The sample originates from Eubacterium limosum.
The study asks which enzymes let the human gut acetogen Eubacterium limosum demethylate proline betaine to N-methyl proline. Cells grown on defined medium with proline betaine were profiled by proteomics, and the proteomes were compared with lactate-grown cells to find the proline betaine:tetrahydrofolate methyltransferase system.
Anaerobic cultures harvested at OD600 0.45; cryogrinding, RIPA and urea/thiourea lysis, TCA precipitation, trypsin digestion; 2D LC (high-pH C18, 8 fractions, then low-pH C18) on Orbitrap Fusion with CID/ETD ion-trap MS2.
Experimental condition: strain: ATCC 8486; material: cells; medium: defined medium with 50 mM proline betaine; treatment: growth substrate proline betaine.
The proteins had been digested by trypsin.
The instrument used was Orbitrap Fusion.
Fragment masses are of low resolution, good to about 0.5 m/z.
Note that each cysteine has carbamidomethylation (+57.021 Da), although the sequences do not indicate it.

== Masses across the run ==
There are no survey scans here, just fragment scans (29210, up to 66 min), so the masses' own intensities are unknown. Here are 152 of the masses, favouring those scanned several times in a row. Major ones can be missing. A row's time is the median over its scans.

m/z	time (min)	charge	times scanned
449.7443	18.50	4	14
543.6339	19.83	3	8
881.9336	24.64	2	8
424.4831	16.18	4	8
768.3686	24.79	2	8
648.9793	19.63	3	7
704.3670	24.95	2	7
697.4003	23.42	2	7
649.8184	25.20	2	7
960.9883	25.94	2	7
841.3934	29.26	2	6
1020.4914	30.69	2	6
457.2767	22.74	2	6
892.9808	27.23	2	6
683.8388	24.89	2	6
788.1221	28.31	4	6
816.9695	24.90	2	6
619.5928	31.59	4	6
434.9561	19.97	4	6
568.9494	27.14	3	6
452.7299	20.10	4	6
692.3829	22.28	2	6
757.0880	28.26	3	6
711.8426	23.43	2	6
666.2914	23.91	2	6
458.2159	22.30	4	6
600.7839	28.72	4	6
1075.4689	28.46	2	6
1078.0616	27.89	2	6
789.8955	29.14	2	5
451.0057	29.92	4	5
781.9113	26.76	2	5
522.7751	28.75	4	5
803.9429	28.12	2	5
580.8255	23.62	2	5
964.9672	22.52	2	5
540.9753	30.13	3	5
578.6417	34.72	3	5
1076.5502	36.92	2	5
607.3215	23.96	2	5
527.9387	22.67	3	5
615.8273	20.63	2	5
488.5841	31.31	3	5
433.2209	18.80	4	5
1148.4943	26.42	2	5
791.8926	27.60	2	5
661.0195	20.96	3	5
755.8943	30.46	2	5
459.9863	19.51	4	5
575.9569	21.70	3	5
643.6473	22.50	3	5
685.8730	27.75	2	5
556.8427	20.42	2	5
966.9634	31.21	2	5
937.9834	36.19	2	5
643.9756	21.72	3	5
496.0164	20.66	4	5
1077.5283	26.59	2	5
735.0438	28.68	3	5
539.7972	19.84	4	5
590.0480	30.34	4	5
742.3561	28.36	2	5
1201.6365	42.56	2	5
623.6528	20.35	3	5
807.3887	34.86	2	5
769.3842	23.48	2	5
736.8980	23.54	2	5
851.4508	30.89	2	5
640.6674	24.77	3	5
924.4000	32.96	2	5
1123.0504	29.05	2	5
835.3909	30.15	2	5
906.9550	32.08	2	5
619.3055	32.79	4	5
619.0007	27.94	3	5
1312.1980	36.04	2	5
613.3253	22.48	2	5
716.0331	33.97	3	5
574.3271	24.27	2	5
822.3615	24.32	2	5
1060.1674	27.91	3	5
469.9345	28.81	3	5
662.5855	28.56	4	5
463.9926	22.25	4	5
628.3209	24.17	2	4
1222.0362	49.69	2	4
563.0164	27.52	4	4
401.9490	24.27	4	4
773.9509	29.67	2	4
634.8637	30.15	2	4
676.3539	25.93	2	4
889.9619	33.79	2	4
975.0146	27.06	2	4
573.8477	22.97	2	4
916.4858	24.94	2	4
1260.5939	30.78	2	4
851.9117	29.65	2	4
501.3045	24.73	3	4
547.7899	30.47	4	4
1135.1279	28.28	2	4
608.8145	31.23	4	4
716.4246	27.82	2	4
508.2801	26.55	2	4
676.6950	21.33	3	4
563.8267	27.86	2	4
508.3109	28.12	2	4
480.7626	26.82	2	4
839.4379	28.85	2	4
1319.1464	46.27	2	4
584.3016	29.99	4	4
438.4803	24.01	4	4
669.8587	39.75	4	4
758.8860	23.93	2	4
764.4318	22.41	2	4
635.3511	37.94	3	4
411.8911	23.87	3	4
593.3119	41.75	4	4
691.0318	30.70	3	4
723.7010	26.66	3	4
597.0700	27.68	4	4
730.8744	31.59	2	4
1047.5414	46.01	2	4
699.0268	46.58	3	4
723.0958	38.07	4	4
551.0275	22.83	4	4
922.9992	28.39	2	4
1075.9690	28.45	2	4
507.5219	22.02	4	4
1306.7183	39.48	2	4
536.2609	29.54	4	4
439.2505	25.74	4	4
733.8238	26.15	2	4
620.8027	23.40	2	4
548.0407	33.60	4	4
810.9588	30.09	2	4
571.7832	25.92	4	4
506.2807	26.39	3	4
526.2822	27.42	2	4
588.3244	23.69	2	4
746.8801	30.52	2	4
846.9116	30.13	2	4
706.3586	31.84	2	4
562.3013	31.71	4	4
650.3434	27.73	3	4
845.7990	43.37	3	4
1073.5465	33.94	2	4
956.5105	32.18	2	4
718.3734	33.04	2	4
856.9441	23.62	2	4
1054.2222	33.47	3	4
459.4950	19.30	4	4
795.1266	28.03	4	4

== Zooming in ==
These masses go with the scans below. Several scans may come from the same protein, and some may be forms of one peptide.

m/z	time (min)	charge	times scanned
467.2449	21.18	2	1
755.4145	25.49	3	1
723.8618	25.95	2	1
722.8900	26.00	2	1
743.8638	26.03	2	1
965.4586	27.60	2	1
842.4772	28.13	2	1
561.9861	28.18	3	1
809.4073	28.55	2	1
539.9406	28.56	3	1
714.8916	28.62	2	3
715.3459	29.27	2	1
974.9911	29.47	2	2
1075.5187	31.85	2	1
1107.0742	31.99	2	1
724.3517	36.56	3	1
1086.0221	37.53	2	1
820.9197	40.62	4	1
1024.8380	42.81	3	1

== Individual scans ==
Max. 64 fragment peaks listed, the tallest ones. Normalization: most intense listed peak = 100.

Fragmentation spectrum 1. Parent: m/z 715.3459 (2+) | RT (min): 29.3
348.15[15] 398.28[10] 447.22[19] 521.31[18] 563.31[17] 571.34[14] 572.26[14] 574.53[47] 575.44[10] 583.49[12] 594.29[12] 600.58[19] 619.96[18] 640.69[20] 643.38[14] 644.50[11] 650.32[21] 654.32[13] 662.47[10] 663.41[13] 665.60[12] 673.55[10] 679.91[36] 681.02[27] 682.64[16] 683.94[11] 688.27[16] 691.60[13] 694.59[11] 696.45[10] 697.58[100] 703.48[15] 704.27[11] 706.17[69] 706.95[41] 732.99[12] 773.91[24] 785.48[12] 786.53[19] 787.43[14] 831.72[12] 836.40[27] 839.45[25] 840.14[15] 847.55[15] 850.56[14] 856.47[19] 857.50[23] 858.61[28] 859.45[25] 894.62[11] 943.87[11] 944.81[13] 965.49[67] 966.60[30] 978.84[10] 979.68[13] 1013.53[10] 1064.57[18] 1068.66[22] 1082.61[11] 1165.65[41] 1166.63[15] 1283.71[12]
Best hit: YTTVEDAENFIK
Probability correct: 0.99
Marked peaks: b3-H2O at 348.15; b4-H2O at 447.22; y4 at 521.31; y10-H2O(2+) at 574.53; y10(2+) at 583.49; b5 at 594.29; y5 at 650.32; p-H2O(2+) at 706.17; y7 at 836.40; y8 at 965.49; y8 iso1 at 966.60; y9 at 1064.57; y10 at 1165.65; y10 iso1 at 1166.63; b11 at 1283.71

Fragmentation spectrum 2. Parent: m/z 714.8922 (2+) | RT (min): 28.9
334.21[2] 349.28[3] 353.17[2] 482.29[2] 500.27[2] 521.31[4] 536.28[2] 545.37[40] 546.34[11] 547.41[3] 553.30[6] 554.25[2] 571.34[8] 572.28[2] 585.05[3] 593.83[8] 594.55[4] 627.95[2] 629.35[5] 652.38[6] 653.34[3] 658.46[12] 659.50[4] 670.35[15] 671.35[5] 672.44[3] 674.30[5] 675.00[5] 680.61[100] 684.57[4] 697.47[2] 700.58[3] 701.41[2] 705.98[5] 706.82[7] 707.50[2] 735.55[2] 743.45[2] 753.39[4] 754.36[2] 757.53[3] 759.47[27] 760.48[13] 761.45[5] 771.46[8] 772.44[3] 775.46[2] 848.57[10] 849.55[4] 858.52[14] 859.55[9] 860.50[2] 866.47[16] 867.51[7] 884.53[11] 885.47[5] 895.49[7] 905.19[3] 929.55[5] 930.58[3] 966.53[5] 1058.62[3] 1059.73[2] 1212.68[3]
Best hit: EIQEAVTIPVMAK
Probability correct: 0.99
Marked peaks: y3 at 349.28; b3-H2O at 353.17; b4-H2O at 482.29; b4 at 500.27; y5 at 545.37; y5 iso1 at 546.34; b5-H2O at 553.30; b5 at 571.34; b5 iso1 at 572.28; b6-H2O at 652.38; y6 at 658.46; y6 iso1 at 659.50; b6 at 670.35; b6 iso1 at 671.35; p-H2O(2+) at 705.98; a7 at 743.45; b7-H2O at 753.39; y7 at 759.47; y7 iso1 at 760.48; b7 at 771.46; b7 iso1 at 772.44; y8 at 858.52; y8 iso1 at 859.55; b8-H2O at 866.47; b8 at 884.53; b8 iso1 at 885.47; y9 at 929.55; y9 iso1 at 930.58; y10 at 1058.62; y10 iso1 at 1059.73

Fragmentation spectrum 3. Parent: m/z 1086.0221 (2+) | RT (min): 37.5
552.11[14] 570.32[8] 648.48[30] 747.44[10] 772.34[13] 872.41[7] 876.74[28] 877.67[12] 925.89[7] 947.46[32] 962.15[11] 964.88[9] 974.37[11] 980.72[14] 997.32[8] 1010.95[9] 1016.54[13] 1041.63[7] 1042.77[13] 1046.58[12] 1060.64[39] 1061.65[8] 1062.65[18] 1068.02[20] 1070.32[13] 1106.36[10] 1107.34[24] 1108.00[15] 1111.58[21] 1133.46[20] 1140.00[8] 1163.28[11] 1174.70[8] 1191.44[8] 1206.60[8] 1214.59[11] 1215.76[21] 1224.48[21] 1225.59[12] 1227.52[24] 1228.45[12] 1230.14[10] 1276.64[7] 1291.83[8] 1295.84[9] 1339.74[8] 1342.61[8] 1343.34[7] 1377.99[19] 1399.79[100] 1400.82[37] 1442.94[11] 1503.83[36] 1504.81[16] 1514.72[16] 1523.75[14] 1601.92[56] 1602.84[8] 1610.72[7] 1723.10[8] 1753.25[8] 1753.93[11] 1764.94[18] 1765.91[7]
Best hit: ATAYYSDPEILAEVSEDLGK
Probability correct: 0.99
Marked peaks: b5 at 570.32; y6 at 648.48; y7 at 747.44; b7 at 772.34; y8 at 876.74; y8 iso1 at 877.67; y9 at 947.46; y17(2+) at 964.88; y19-H2O(2+) at 1041.63; y10 at 1060.64; y10 iso1 at 1061.65; b10 at 1111.58; b11-H2O at 1206.60; b11 at 1224.48; b11 iso1 at 1225.59; b12 at 1295.84; y13 at 1399.79; y13 iso1 at 1400.82; y14 at 1514.72; b14 at 1523.75; y15 at 1601.92; y15 iso1 at 1602.84; b15 at 1610.72; y16 at 1764.94; y16 iso1 at 1765.91

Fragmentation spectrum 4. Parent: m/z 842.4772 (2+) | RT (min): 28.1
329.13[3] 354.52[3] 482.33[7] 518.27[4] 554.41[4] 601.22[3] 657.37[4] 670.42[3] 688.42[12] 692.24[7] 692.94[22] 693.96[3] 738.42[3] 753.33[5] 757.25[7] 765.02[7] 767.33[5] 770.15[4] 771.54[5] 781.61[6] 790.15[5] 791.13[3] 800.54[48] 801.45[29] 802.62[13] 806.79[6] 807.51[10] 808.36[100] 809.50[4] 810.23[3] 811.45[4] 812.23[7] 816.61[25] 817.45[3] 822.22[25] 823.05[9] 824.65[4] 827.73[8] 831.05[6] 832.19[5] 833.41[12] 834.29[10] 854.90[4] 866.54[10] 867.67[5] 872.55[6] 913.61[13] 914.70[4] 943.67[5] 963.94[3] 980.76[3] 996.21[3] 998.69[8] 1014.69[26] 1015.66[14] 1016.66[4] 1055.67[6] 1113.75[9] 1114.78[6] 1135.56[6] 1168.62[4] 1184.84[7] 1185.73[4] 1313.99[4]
Against scan 2, the neutral mass is about 255.17 Da heavier. Shared peaks include scan 2's b6 and b7. Moved by the same mass: that scan's y5 to 800.54 (y7 here), y6 to 913.61 (y8 here), y7 to 1014.69 (y9 here), y8 to 1113.75 (y10 here), y9 to 1184.84 (y11 here).
Best hit: EIQEAVTIPVMAKVR
Probability correct: 0.90
Marked peaks: b4-H2O at 482.33; b5-NH3 at 554.41; b6 at 670.42; b7 at 771.54; y7 at 800.54; y7 iso1 at 801.45; p-H2O(2+) at 833.41; b8-H2O at 866.54; b8-H2O iso1 at 867.67; y8 at 913.61; y8 iso1 at 914.70; y9 at 1014.69; y9 iso1 at 1015.66; y10 at 1113.75; y10 iso1 at 1114.78; y11 at 1184.84; y11 iso1 at 1185.73

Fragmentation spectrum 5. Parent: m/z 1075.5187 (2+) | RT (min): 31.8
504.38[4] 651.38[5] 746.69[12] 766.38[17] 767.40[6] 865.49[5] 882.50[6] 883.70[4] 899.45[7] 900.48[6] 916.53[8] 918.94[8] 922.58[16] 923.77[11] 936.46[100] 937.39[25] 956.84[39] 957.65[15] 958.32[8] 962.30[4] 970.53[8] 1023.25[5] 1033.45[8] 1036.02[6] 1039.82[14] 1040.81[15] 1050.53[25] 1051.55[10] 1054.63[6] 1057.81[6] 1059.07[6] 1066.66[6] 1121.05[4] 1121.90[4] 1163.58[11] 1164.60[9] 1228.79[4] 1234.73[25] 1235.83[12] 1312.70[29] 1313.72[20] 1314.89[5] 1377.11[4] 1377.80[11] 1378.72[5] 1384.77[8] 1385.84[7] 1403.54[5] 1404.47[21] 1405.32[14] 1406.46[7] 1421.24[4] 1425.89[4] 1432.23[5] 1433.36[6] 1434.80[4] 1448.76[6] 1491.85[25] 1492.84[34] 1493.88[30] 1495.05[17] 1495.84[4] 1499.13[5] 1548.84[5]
Best hit: TNENENTIALQGVDFSIER
Probability correct: 0.99
Marked peaks: y4 at 504.38; y5 at 651.38; y6 at 766.38; y6 iso1 at 767.40; y7 at 865.49; b8-NH3 at 899.45; b8 at 916.53; y8 at 922.58; y8 iso1 at 923.77; b9-NH3 at 970.53; y9-NH3 at 1033.45; y9 at 1050.53; y9 iso1 at 1051.55; p-H2O(2+) at 1066.66; y10 at 1163.58; y10 iso1 at 1164.60; y11 at 1234.73; y11 iso1 at 1235.83; b13 at 1384.77; b13 iso1 at 1385.84; y13 at 1448.76

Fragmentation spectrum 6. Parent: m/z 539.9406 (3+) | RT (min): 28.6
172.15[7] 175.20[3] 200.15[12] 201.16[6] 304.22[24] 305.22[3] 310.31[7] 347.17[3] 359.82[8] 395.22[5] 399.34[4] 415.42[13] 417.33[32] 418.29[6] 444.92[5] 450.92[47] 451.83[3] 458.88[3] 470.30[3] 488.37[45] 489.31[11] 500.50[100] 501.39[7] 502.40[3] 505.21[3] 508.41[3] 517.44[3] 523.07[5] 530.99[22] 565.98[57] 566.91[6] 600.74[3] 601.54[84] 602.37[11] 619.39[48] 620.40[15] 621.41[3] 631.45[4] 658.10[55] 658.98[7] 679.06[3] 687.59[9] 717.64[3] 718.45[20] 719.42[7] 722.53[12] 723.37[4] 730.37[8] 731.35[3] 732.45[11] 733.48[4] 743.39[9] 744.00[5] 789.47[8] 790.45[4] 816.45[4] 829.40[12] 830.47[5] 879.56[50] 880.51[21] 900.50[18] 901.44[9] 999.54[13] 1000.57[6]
Best hit: IAQECGAVAVMALER
Probability correct: 0.99
Marked peaks: y1 at 175.20; y2 at 304.22; y5(2+) at 310.31; y6(2+) at 359.82; y7(2+) at 395.22; y3-H2O at 399.34; b8(2+) at 415.42; y3 at 417.33; y3 iso1 at 418.29; y8(2+) at 444.92; b9(2+) at 450.92; y4-H2O at 470.30; y4 at 488.37; y4 iso1 at 489.31; b10(2+) at 500.50; b11(2+) at 565.98; b12(2+) at 601.54; y5 at 619.39; y5 iso1 at 620.40; b13(2+) at 658.10; y13(2+) at 717.64; y6 at 718.45; y6 iso1 at 719.42; b14(2+) at 722.53; b7 at 730.37; b7 iso1 at 731.35; y7 at 789.47; y7 iso1 at 790.45; b8 at 829.40; b8 iso1 at 830.47; b9 at 900.50; b9 iso1 at 901.44; b10 at 999.54; b10 iso1 at 1000.57

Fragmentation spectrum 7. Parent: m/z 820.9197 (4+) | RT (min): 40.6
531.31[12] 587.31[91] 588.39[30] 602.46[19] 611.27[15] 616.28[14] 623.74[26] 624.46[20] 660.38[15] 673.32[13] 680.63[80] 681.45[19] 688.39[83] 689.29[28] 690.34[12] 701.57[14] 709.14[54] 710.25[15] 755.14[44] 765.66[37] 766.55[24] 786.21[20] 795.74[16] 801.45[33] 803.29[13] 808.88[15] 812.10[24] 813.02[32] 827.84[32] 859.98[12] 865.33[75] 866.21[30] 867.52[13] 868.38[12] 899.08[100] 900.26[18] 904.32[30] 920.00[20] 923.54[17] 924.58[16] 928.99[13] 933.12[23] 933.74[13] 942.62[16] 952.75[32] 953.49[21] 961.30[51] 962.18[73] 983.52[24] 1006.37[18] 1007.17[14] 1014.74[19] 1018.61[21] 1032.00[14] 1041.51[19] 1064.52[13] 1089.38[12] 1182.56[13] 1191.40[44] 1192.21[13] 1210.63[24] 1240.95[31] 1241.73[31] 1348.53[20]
Best hit: IGHIAEAQILEALGIDYIDESEVLTPADER
Probability correct: 0.90
Marked peaks: y5 at 587.31; y5 iso1 at 588.39; b13(2+) at 680.63; y6 at 688.39; y6 iso1 at 689.29; b14(2+) at 709.14; b15(2+) at 765.66; y7 at 801.45; b17(2+) at 904.32; y16(2+) at 933.12; b18(2+) or y17(2+) at 961.30; b22(2+) at 1191.40; b23(2+) at 1240.95

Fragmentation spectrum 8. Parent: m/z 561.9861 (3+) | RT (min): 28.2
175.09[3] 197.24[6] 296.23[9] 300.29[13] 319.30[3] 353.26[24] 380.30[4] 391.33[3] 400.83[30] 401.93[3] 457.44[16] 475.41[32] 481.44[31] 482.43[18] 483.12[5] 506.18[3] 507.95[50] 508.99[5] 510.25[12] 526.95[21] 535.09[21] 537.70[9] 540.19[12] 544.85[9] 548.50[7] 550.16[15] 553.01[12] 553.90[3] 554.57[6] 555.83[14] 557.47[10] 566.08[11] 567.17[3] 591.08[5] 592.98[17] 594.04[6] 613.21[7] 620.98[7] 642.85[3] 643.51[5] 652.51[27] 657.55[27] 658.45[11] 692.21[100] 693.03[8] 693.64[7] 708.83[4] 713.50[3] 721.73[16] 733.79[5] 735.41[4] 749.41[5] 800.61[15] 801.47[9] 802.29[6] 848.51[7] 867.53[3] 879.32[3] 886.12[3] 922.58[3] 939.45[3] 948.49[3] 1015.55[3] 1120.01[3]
Best hit: EIQEAVTIPVMAKVR
Probability correct: 0.99
Marked peaks: y1 at 175.09; b3-H2O at 353.26; y7(2+) at 400.83; y8(2+) at 457.44; y13-H2O(3+) at 475.41; y13(3+) at 481.44; y9(2+) at 507.95; y10(2+) at 557.47; y11(2+) at 592.98; y12(2+) at 657.55; y13(2+) at 721.73; y7 at 800.61; y7 iso1 at 801.47

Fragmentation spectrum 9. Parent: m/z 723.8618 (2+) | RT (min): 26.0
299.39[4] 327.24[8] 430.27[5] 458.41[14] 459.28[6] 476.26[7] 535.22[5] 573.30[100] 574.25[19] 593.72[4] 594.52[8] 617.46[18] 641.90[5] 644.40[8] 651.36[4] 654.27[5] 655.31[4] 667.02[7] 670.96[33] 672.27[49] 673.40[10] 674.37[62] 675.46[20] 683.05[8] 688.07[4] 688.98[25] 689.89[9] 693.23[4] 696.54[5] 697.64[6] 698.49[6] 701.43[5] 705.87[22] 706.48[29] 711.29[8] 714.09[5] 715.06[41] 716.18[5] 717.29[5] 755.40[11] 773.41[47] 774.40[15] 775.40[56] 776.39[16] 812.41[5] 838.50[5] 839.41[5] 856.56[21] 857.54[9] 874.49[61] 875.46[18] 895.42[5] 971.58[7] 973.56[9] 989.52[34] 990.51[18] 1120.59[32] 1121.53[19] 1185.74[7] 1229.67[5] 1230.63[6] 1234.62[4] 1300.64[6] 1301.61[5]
Best hit: GGVIMDVTTPEEAK
Probability correct: 0.99
Marked peaks: a4 at 299.39; b4 at 327.24; a5 at 430.27; b5 at 458.41; y4 at 476.26; y5 or b6 at 573.30; y11(2+) at 617.46; a7 at 644.40; b7-H2O at 654.27; y12(2+) at 667.02; b7 at 672.27; b7 iso1 at 673.40; y6 at 674.37; y6 iso1 at 675.46; p-H2O(2+) at 715.06; b8-H2O at 755.40; b8 at 773.41; b8 iso1 at 774.40; y7 at 775.40; y7 iso1 at 776.39; b9-H2O or y8-H2O at 856.56; y8 at 874.49; y8 iso1 at 875.46; y9 at 989.52; y9 iso1 at 990.51; y10 at 1120.59; y10 iso1 at 1121.53; b12 at 1229.67; b13 at 1300.64; b13 iso1 at 1301.61

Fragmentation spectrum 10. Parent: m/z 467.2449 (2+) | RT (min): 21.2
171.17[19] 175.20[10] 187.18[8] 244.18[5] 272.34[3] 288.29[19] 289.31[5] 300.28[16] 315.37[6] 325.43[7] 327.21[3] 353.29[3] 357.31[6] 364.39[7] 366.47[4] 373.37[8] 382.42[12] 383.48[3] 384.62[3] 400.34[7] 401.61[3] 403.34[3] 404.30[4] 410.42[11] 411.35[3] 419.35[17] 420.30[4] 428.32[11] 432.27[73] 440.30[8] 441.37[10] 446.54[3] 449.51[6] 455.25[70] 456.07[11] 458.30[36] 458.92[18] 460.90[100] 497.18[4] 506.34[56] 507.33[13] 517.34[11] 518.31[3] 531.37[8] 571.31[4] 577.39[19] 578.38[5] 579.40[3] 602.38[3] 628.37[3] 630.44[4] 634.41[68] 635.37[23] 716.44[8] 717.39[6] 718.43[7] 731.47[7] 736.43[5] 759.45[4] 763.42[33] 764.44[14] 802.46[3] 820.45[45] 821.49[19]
Best hit: IGEGASMIR
Probability correct: 0.99
Marked peaks: b2 at 171.17; y1 at 175.20; y2 at 288.29; b3 at 300.28; b4 at 357.31; y7(2+) at 382.42; y3 at 419.35; y3 iso1 at 420.30; b5 at 428.32; p-H2O(2+) at 458.30; y4 at 506.34; y4 iso1 at 507.33; y5 at 577.39; y5 iso1 at 578.38; b7-H2O at 628.37; y6 at 634.41; y6 iso1 at 635.37; a8 at 731.47; b8 at 759.45; y7 at 763.42; y7 iso1 at 764.44; y8-H2O at 802.46; y8 at 820.45; y8 iso1 at 821.49

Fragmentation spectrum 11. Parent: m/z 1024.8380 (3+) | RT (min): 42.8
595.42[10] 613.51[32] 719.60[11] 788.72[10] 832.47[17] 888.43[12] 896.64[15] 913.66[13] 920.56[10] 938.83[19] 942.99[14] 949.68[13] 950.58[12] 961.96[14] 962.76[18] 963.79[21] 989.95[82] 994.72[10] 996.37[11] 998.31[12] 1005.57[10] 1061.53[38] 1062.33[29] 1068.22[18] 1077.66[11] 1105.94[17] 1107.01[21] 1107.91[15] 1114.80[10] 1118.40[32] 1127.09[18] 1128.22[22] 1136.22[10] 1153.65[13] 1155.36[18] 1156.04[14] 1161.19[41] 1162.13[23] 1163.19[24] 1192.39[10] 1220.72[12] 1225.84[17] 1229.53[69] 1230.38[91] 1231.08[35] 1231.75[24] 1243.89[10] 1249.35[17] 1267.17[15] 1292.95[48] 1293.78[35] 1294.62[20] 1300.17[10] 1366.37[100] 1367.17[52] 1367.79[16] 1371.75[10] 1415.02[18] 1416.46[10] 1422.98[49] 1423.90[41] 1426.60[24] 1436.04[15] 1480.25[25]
Best hit: INIFSDFLAGAMESLNEQKPDN[Deamidated]YLDVK
Probability correct: 0.30
Next best: INIFSDFLAGAMESLNEQKPDNYLDVK selected as M+1, 0.25; INIFSDFLAGAMESLNEQ[Deamidated]KPDNYLDVK, 0.20; INIFSDFLAGAMESLN[Deamidated]EQKPDNYLDVK, 0.15
Marked peaks (first sequence): y14(2+) at 832.47; y16(2+) at 962.76; y17(2+) at 998.31; b10-NH3 or y19(2+) at 1061.53; y20(2+) at 1118.40; b21(2+) at 1161.19; y21(2+) at 1192.39; y10 at 1220.72; y23(2+) at 1292.95; b23(2+) at 1300.17; y24(2+) at 1366.37; y25(2+) at 1422.98; y26(2+) at 1480.25

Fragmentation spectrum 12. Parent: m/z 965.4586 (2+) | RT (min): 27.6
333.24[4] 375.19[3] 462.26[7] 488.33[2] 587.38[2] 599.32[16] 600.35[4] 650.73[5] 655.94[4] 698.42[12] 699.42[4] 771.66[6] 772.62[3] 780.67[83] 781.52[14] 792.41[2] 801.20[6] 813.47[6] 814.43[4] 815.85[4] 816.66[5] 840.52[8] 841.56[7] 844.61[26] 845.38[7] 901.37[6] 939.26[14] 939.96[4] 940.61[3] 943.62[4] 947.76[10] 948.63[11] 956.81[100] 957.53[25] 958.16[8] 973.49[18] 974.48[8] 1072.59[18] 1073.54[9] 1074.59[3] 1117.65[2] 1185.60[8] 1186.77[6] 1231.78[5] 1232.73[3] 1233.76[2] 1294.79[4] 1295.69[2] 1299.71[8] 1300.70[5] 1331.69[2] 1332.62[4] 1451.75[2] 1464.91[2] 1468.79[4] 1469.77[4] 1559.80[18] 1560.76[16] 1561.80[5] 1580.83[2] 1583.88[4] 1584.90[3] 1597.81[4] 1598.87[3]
Best hit: EIGAPYNLVCDVHETGR
Probability correct: 0.99
Marked peaks: y3 at 333.24; y4 at 462.26; y5 at 599.32; y5 iso1 at 600.35; y6 at 698.42; y6 iso1 at 699.42; y13(2+) at 780.67; y7 at 813.47; y7 iso1 at 814.43; y14(2+) at 815.85; b8-H2O at 840.52; y15(2+) at 844.61; b9-NH3 at 940.61; p-H2O(2+) at 956.81; b9 at 957.53; y8 at 973.49; y8 iso1 at 974.48; y9 at 1072.59; y9 iso1 at 1073.54; b10 at 1117.65; y10 at 1185.60; y10 iso1 at 1186.77; y11 at 1299.71; y11 iso1 at 1300.70; b12 at 1331.69; b13-NH3 at 1451.75; b13 at 1468.79; b13 iso1 at 1469.77; y13 at 1559.80; y13 iso1 at 1560.76; b14-NH3 at 1580.83; b14 at 1597.81; b14 iso1 at 1598.87

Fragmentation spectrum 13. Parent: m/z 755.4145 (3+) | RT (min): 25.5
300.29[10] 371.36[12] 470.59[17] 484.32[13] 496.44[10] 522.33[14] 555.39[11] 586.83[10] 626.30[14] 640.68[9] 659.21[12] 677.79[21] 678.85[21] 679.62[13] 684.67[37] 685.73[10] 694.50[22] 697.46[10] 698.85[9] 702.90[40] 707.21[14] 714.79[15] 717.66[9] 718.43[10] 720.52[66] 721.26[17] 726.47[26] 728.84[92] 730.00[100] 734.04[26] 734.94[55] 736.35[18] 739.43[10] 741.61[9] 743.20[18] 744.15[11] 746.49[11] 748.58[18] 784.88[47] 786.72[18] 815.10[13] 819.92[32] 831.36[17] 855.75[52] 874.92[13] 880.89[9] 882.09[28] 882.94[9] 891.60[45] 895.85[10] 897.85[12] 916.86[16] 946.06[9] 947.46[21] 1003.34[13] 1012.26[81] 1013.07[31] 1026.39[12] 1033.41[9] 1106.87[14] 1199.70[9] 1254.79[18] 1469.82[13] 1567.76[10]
Best hit: LKEIAAAVNTPLVLHGGSSSGDK
Probability correct: 0.99
Marked peaks: b3 at 371.36; b4 at 484.32; y11(2+) at 522.33; b5 at 555.39; b6 at 626.30; y14(2+) at 677.79; y8 at 694.50; b7 at 697.46; b14(2+) at 717.66; y15(2+) at 734.94; y16(2+) at 784.88; y17(2+) at 819.92; y9 at 831.36; y18(2+) at 855.75; y19-H2O(2+) at 882.09; y20(2+) at 947.46; y21(2+) at 1012.26; y16 at 1567.76

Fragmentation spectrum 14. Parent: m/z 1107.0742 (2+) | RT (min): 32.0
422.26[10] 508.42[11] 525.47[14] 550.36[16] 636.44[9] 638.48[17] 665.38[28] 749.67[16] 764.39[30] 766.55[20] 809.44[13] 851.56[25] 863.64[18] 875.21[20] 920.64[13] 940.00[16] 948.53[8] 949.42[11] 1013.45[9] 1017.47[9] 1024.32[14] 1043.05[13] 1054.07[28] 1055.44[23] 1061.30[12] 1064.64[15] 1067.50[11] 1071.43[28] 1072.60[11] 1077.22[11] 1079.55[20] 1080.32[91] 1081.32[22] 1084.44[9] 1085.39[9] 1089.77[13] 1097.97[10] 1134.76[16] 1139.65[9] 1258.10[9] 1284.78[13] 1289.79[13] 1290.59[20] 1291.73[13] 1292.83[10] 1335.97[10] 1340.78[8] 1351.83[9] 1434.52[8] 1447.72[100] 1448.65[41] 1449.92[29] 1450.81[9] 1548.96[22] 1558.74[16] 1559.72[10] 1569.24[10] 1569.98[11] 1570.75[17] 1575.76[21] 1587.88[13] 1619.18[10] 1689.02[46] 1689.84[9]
Best hit: LLNAIIQPTDGDVVVN[Deamidated]GMNTK
Probability correct: 0.85
Next best: something unlisted, 0.15
Marked peaks: b5-NH3 at 508.42; b5 at 525.47; y5 at 550.36; b6 at 638.48; y6 at 665.38; y7 at 764.39; b7 at 766.55; b8 at 863.64; y11 at 1134.76; y14 at 1447.72; y14 iso1 at 1448.65; b14 at 1449.92; b14 iso1 at 1450.81; b15 at 1548.96; y15 at 1575.76; y16 at 1689.02; y16 iso1 at 1689.84

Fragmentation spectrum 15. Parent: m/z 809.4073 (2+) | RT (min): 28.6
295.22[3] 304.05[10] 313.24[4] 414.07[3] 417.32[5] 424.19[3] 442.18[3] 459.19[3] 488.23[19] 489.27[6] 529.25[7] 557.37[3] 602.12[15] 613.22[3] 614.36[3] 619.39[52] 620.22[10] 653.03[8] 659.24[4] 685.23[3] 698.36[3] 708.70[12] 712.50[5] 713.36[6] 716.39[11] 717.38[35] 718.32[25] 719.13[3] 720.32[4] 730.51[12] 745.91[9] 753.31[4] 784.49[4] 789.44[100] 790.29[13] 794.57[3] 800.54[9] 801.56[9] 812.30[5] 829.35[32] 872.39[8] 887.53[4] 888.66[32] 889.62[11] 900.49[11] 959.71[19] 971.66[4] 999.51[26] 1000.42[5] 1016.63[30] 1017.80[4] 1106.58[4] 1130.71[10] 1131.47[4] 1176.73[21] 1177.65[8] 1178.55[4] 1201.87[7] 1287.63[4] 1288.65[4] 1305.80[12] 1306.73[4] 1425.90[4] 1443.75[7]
The same neutral mass as scan 6, in a different charge state and at about the same time. Shared peaks include scan 6's b9, b10, y2, y3, y4, y5, y7 and y13(2+).
Best hit: IAQECGAVAVMALER
Probability correct: 0.99
Marked peaks: b3-H2O at 295.22; y2 at 304.05; b3 at 313.24; y3 at 417.32; b4-H2O at 424.19; b4 at 442.18; y4 at 488.23; y4 iso1 at 489.27; b5 at 602.12; y5 at 619.39; y5 iso1 at 620.22; b6 at 659.24; y13-H2O(2+) at 708.70; b7-H2O at 712.50; b7-NH3 at 713.36; y13(2+) at 717.38; b7 at 730.51; y7 at 789.44; y7 iso1 at 790.29; p-H2O(2+) at 800.54; b8-NH3 at 812.30; b8 at 829.35; y8 at 888.66; y8 iso1 at 889.62; b9 at 900.49; y9 at 959.71; a10 at 971.66; b10 at 999.51; b10 iso1 at 1000.42; y10 at 1016.63; y10 iso1 at 1017.80; b11 at 1130.71; y11 at 1176.73; y11 iso1 at 1177.65; y12-H2O at 1287.63; y12 at 1305.80; y12 iso1 at 1306.73; b14-H2O at 1425.90; b14 at 1443.75

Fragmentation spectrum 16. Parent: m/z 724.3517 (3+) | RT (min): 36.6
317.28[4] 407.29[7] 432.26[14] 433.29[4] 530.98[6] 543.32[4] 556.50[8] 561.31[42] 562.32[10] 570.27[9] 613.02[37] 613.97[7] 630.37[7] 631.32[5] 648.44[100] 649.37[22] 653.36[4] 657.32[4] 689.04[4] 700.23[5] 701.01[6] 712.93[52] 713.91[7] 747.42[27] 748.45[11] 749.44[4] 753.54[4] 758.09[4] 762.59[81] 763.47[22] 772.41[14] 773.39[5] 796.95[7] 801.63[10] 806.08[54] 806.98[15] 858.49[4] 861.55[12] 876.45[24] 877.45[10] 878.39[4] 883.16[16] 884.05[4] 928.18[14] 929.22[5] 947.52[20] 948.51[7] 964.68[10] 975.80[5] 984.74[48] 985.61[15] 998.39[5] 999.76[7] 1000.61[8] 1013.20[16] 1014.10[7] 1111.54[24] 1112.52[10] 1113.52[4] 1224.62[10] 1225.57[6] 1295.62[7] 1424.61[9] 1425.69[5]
Same neutral mass as scan 3, at another charge. Recurring here: that scan's b7, b10, b11, b12, y7, y8, y9 and y17(2+).
Best hit: ATAYYSDPEILAEVSEDLGK
Probability correct: 0.99
Marked peaks: y3 at 317.28; b4 at 407.29; y4 at 432.26; y4 iso1 at 433.29; y10(2+) at 530.98; y5-H2O at 543.32; b10(2+) at 556.50; y5 at 561.31; y5 iso1 at 562.32; b5 at 570.27; b11(2+) at 613.02; y6-H2O at 630.37; y6 or b12(2+) at 648.44; b6 at 657.32; b13(2+) at 712.93; y7 at 747.42; y7 iso1 at 748.45; b14-H2O(2+) at 753.54; y14(2+) at 758.09; b14(2+) at 762.59; b7 at 772.41; b7 iso1 at 773.39; b15-H2O(2+) at 796.95; y15(2+) at 801.63; b15(2+) at 806.08; y8-H2O at 858.49; b16-H2O(2+) at 861.55; y8 at 876.45; y8 iso1 at 877.45; y16(2+) at 883.16; b17(2+) at 928.18; y9 at 947.52; y9 iso1 at 948.51; y17(2+) at 964.68; b18(2+) at 984.74; b9 at 998.39; b19(2+) at 1013.20; b10 at 1111.54; b10 iso1 at 1112.52; b11 at 1224.62; b11 iso1 at 1225.57; b12 at 1295.62; b13 at 1424.61; b13 iso1 at 1425.69

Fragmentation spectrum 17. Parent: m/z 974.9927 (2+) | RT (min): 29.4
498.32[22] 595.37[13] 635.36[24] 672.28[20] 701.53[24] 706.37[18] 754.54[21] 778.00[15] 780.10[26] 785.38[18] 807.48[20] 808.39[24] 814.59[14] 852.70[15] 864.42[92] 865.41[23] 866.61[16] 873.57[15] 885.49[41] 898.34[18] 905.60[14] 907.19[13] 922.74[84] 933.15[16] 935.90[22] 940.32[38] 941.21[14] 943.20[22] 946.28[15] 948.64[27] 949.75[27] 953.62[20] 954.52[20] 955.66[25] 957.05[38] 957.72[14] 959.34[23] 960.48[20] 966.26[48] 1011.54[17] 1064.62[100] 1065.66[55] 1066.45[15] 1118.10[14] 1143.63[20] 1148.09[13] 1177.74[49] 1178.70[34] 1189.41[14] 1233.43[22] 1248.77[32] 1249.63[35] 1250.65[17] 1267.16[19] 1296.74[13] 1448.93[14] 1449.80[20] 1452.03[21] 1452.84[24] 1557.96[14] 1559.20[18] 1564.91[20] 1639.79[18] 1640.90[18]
Best hit: ATNVDSLAISIGTAHGMYK
Probability correct: 0.99
Marked peaks: y4 at 498.32; y5 at 635.36; b7 at 701.53; y6 at 706.37; b8-H2O at 754.54; y7 at 807.48; y8 at 864.42; y8 iso1 at 865.41; b9 at 885.49; b10-NH3 at 955.66; p-H2O(2+) at 966.26; y10 at 1064.62; y10 iso1 at 1065.66; y11 at 1177.74; y11 iso1 at 1178.70; y12 at 1248.77; b14-H2O at 1296.74; y14 at 1448.93; b17 at 1639.79; b17 iso1 at 1640.90

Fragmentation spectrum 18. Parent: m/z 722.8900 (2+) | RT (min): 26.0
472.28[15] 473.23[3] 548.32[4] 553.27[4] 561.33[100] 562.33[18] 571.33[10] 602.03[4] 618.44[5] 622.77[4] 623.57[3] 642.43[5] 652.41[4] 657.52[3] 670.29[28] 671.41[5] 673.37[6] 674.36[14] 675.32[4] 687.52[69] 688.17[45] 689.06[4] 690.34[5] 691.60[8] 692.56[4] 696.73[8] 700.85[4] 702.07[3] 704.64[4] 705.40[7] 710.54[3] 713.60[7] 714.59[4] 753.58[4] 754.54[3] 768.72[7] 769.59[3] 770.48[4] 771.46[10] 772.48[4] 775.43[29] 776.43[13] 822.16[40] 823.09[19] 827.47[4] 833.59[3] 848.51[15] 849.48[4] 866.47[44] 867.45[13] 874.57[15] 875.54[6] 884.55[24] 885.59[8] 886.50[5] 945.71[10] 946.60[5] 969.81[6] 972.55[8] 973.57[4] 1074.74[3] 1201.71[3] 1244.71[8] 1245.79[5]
Against scan 2, this peptide measures about 16.00 Da heavier. Recurring here: scan 2's b5, b6, b7 and b8. Moved by the same mass: that scan's y5 to 561.33, y6 to 674.36, y7 to 775.43, y8 to 874.57, y9 to 945.71.
Best hit: EIQEAVTIPVM[Oxidation]AK
Probability correct: 0.99
Marked peaks: a4 at 472.28; b5-H2O at 553.27; y5 at 561.33; y5 iso1 at 562.33; b5 at 571.33; a6 at 642.43; b6-H2O at 652.41; b6 at 670.29; b6 iso1 at 671.41; y6 at 674.36; y6 iso1 at 675.32; b7 at 771.46; b7 iso1 at 772.48; y7 at 775.43; y7 iso1 at 776.43; b8-H2O at 866.47; y8 at 874.57; y8 iso1 at 875.54; b8 at 884.55; b8 iso1 at 885.59; y9 at 945.71; y9 iso1 at 946.60; y10 at 1074.74

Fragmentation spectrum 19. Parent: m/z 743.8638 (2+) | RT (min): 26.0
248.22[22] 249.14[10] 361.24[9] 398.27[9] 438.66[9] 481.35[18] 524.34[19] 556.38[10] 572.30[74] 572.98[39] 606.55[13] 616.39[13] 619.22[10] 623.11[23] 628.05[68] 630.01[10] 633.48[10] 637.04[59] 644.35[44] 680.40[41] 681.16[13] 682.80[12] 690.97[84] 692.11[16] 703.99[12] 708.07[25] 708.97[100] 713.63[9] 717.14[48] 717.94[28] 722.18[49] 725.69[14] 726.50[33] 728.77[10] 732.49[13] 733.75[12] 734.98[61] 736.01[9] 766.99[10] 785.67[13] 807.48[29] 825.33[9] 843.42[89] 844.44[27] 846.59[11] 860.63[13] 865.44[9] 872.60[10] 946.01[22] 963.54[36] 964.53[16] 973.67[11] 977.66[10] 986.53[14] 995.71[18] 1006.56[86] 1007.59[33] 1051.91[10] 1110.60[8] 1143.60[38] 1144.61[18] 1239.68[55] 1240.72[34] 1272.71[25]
Best hit: TLEHYYGVFETK
Probability correct: 0.99
Marked peaks: y2 at 248.22; b4 at 481.35; y4 at 524.34; y9(2+) at 572.30; a5 at 616.39; y10(2+) at 637.04; b5 at 644.35; y6 at 680.40; p-H2O(2+) at 734.98; b6 at 807.48; y7 at 843.42; y7 iso1 at 844.44; b8 at 963.54; b8 iso1 at 964.53; y8 at 1006.56; y8 iso1 at 1007.59; b9 at 1110.60; y9 at 1143.60; y9 iso1 at 1144.61; b10 at 1239.68; b10 iso1 at 1240.72; y10 at 1272.71

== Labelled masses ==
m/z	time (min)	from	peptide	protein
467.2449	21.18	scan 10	IGEGASMIR	pdxS
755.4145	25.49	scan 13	LKEIAAAVNTPLVLHGGSSSGDK	Class II fructose-bisphosphate aldolase (A0ABT5UMJ7)
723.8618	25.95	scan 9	GGVIMDVTTPEEAK	pdxS
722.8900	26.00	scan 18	EIQEAVTIPVM[Oxidation]AK	pdxS
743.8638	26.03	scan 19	TLEHYYGVFETK	Class II fructose-bisphosphate aldolase (A0ABT5UMJ7)
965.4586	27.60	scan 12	EIGAPYNLVCDVHETGR	pdxS
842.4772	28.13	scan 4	EIQEAVTIPVMAKVR	pdxS
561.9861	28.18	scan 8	EIQEAVTIPVMAKVR	pdxS
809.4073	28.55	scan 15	IAQECGAVAVMALER	pdxS
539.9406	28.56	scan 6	IAQECGAVAVMALER	pdxS
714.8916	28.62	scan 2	EIQEAVTIPVMAK	pdxS
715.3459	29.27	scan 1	YTTVEDAENFIK	Class II fructose-bisphosphate aldolase (A0ABT5UMJ7)
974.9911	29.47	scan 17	ATNVDSLAISIGTAHGMYK	Class II fructose-bisphosphate aldolase (A0ABT5UMJ7)
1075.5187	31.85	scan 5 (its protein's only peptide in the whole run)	TNENENTIALQGVDFSIER	ecfA1 (rests on one peptide)
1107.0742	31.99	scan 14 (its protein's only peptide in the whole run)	LLNAIIQPTDGDVVVN[Deamidated]GMNTK	ecfA1 (rests on one peptide)
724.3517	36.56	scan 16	ATAYYSDPEILAEVSEDLGK	pdxS
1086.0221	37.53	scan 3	ATAYYSDPEILAEVSEDLGK	pdxS
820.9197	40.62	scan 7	IGHIAEAQILEALGIDYIDESEVLTPADER	pdxS
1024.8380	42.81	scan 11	INIFSDFLAGAMESLNEQKPDN[Deamidated]YLDVK (modification uncertain)	Class II fructose-bisphosphate aldolase (A0ABT5UMJ7)

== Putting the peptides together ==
- Scans 1, 11, 13, 17 and 19: 5 peptides of Class II fructose-bisphosphate aldolase (PTZ04_06885, A0ABT5UMJ7). These scans cover residues 154-184, 194-216, 229-255 and 265-276 of its 280 residues.
- Scans 2, 3, 4, 6, 7, 8, 9, 10, 12, 15, 16 and 18: 8 peptides of Pyridoxal 5'-phosphate synthase subunit PdxS (pdxS, A0AAC9W1Z8). These scans cover residues 15-43, 65-109, 135-143, 184-200 and 250-269 of its 290 residues.
- Scans 5 and 14: 2 peptides of Energy-coupling factor transporter ATP-binding protein EcfA1 (ecfA1, A0A6N2ZXS1). These scans cover residues 27-45 and 65-85 of its 288 residues.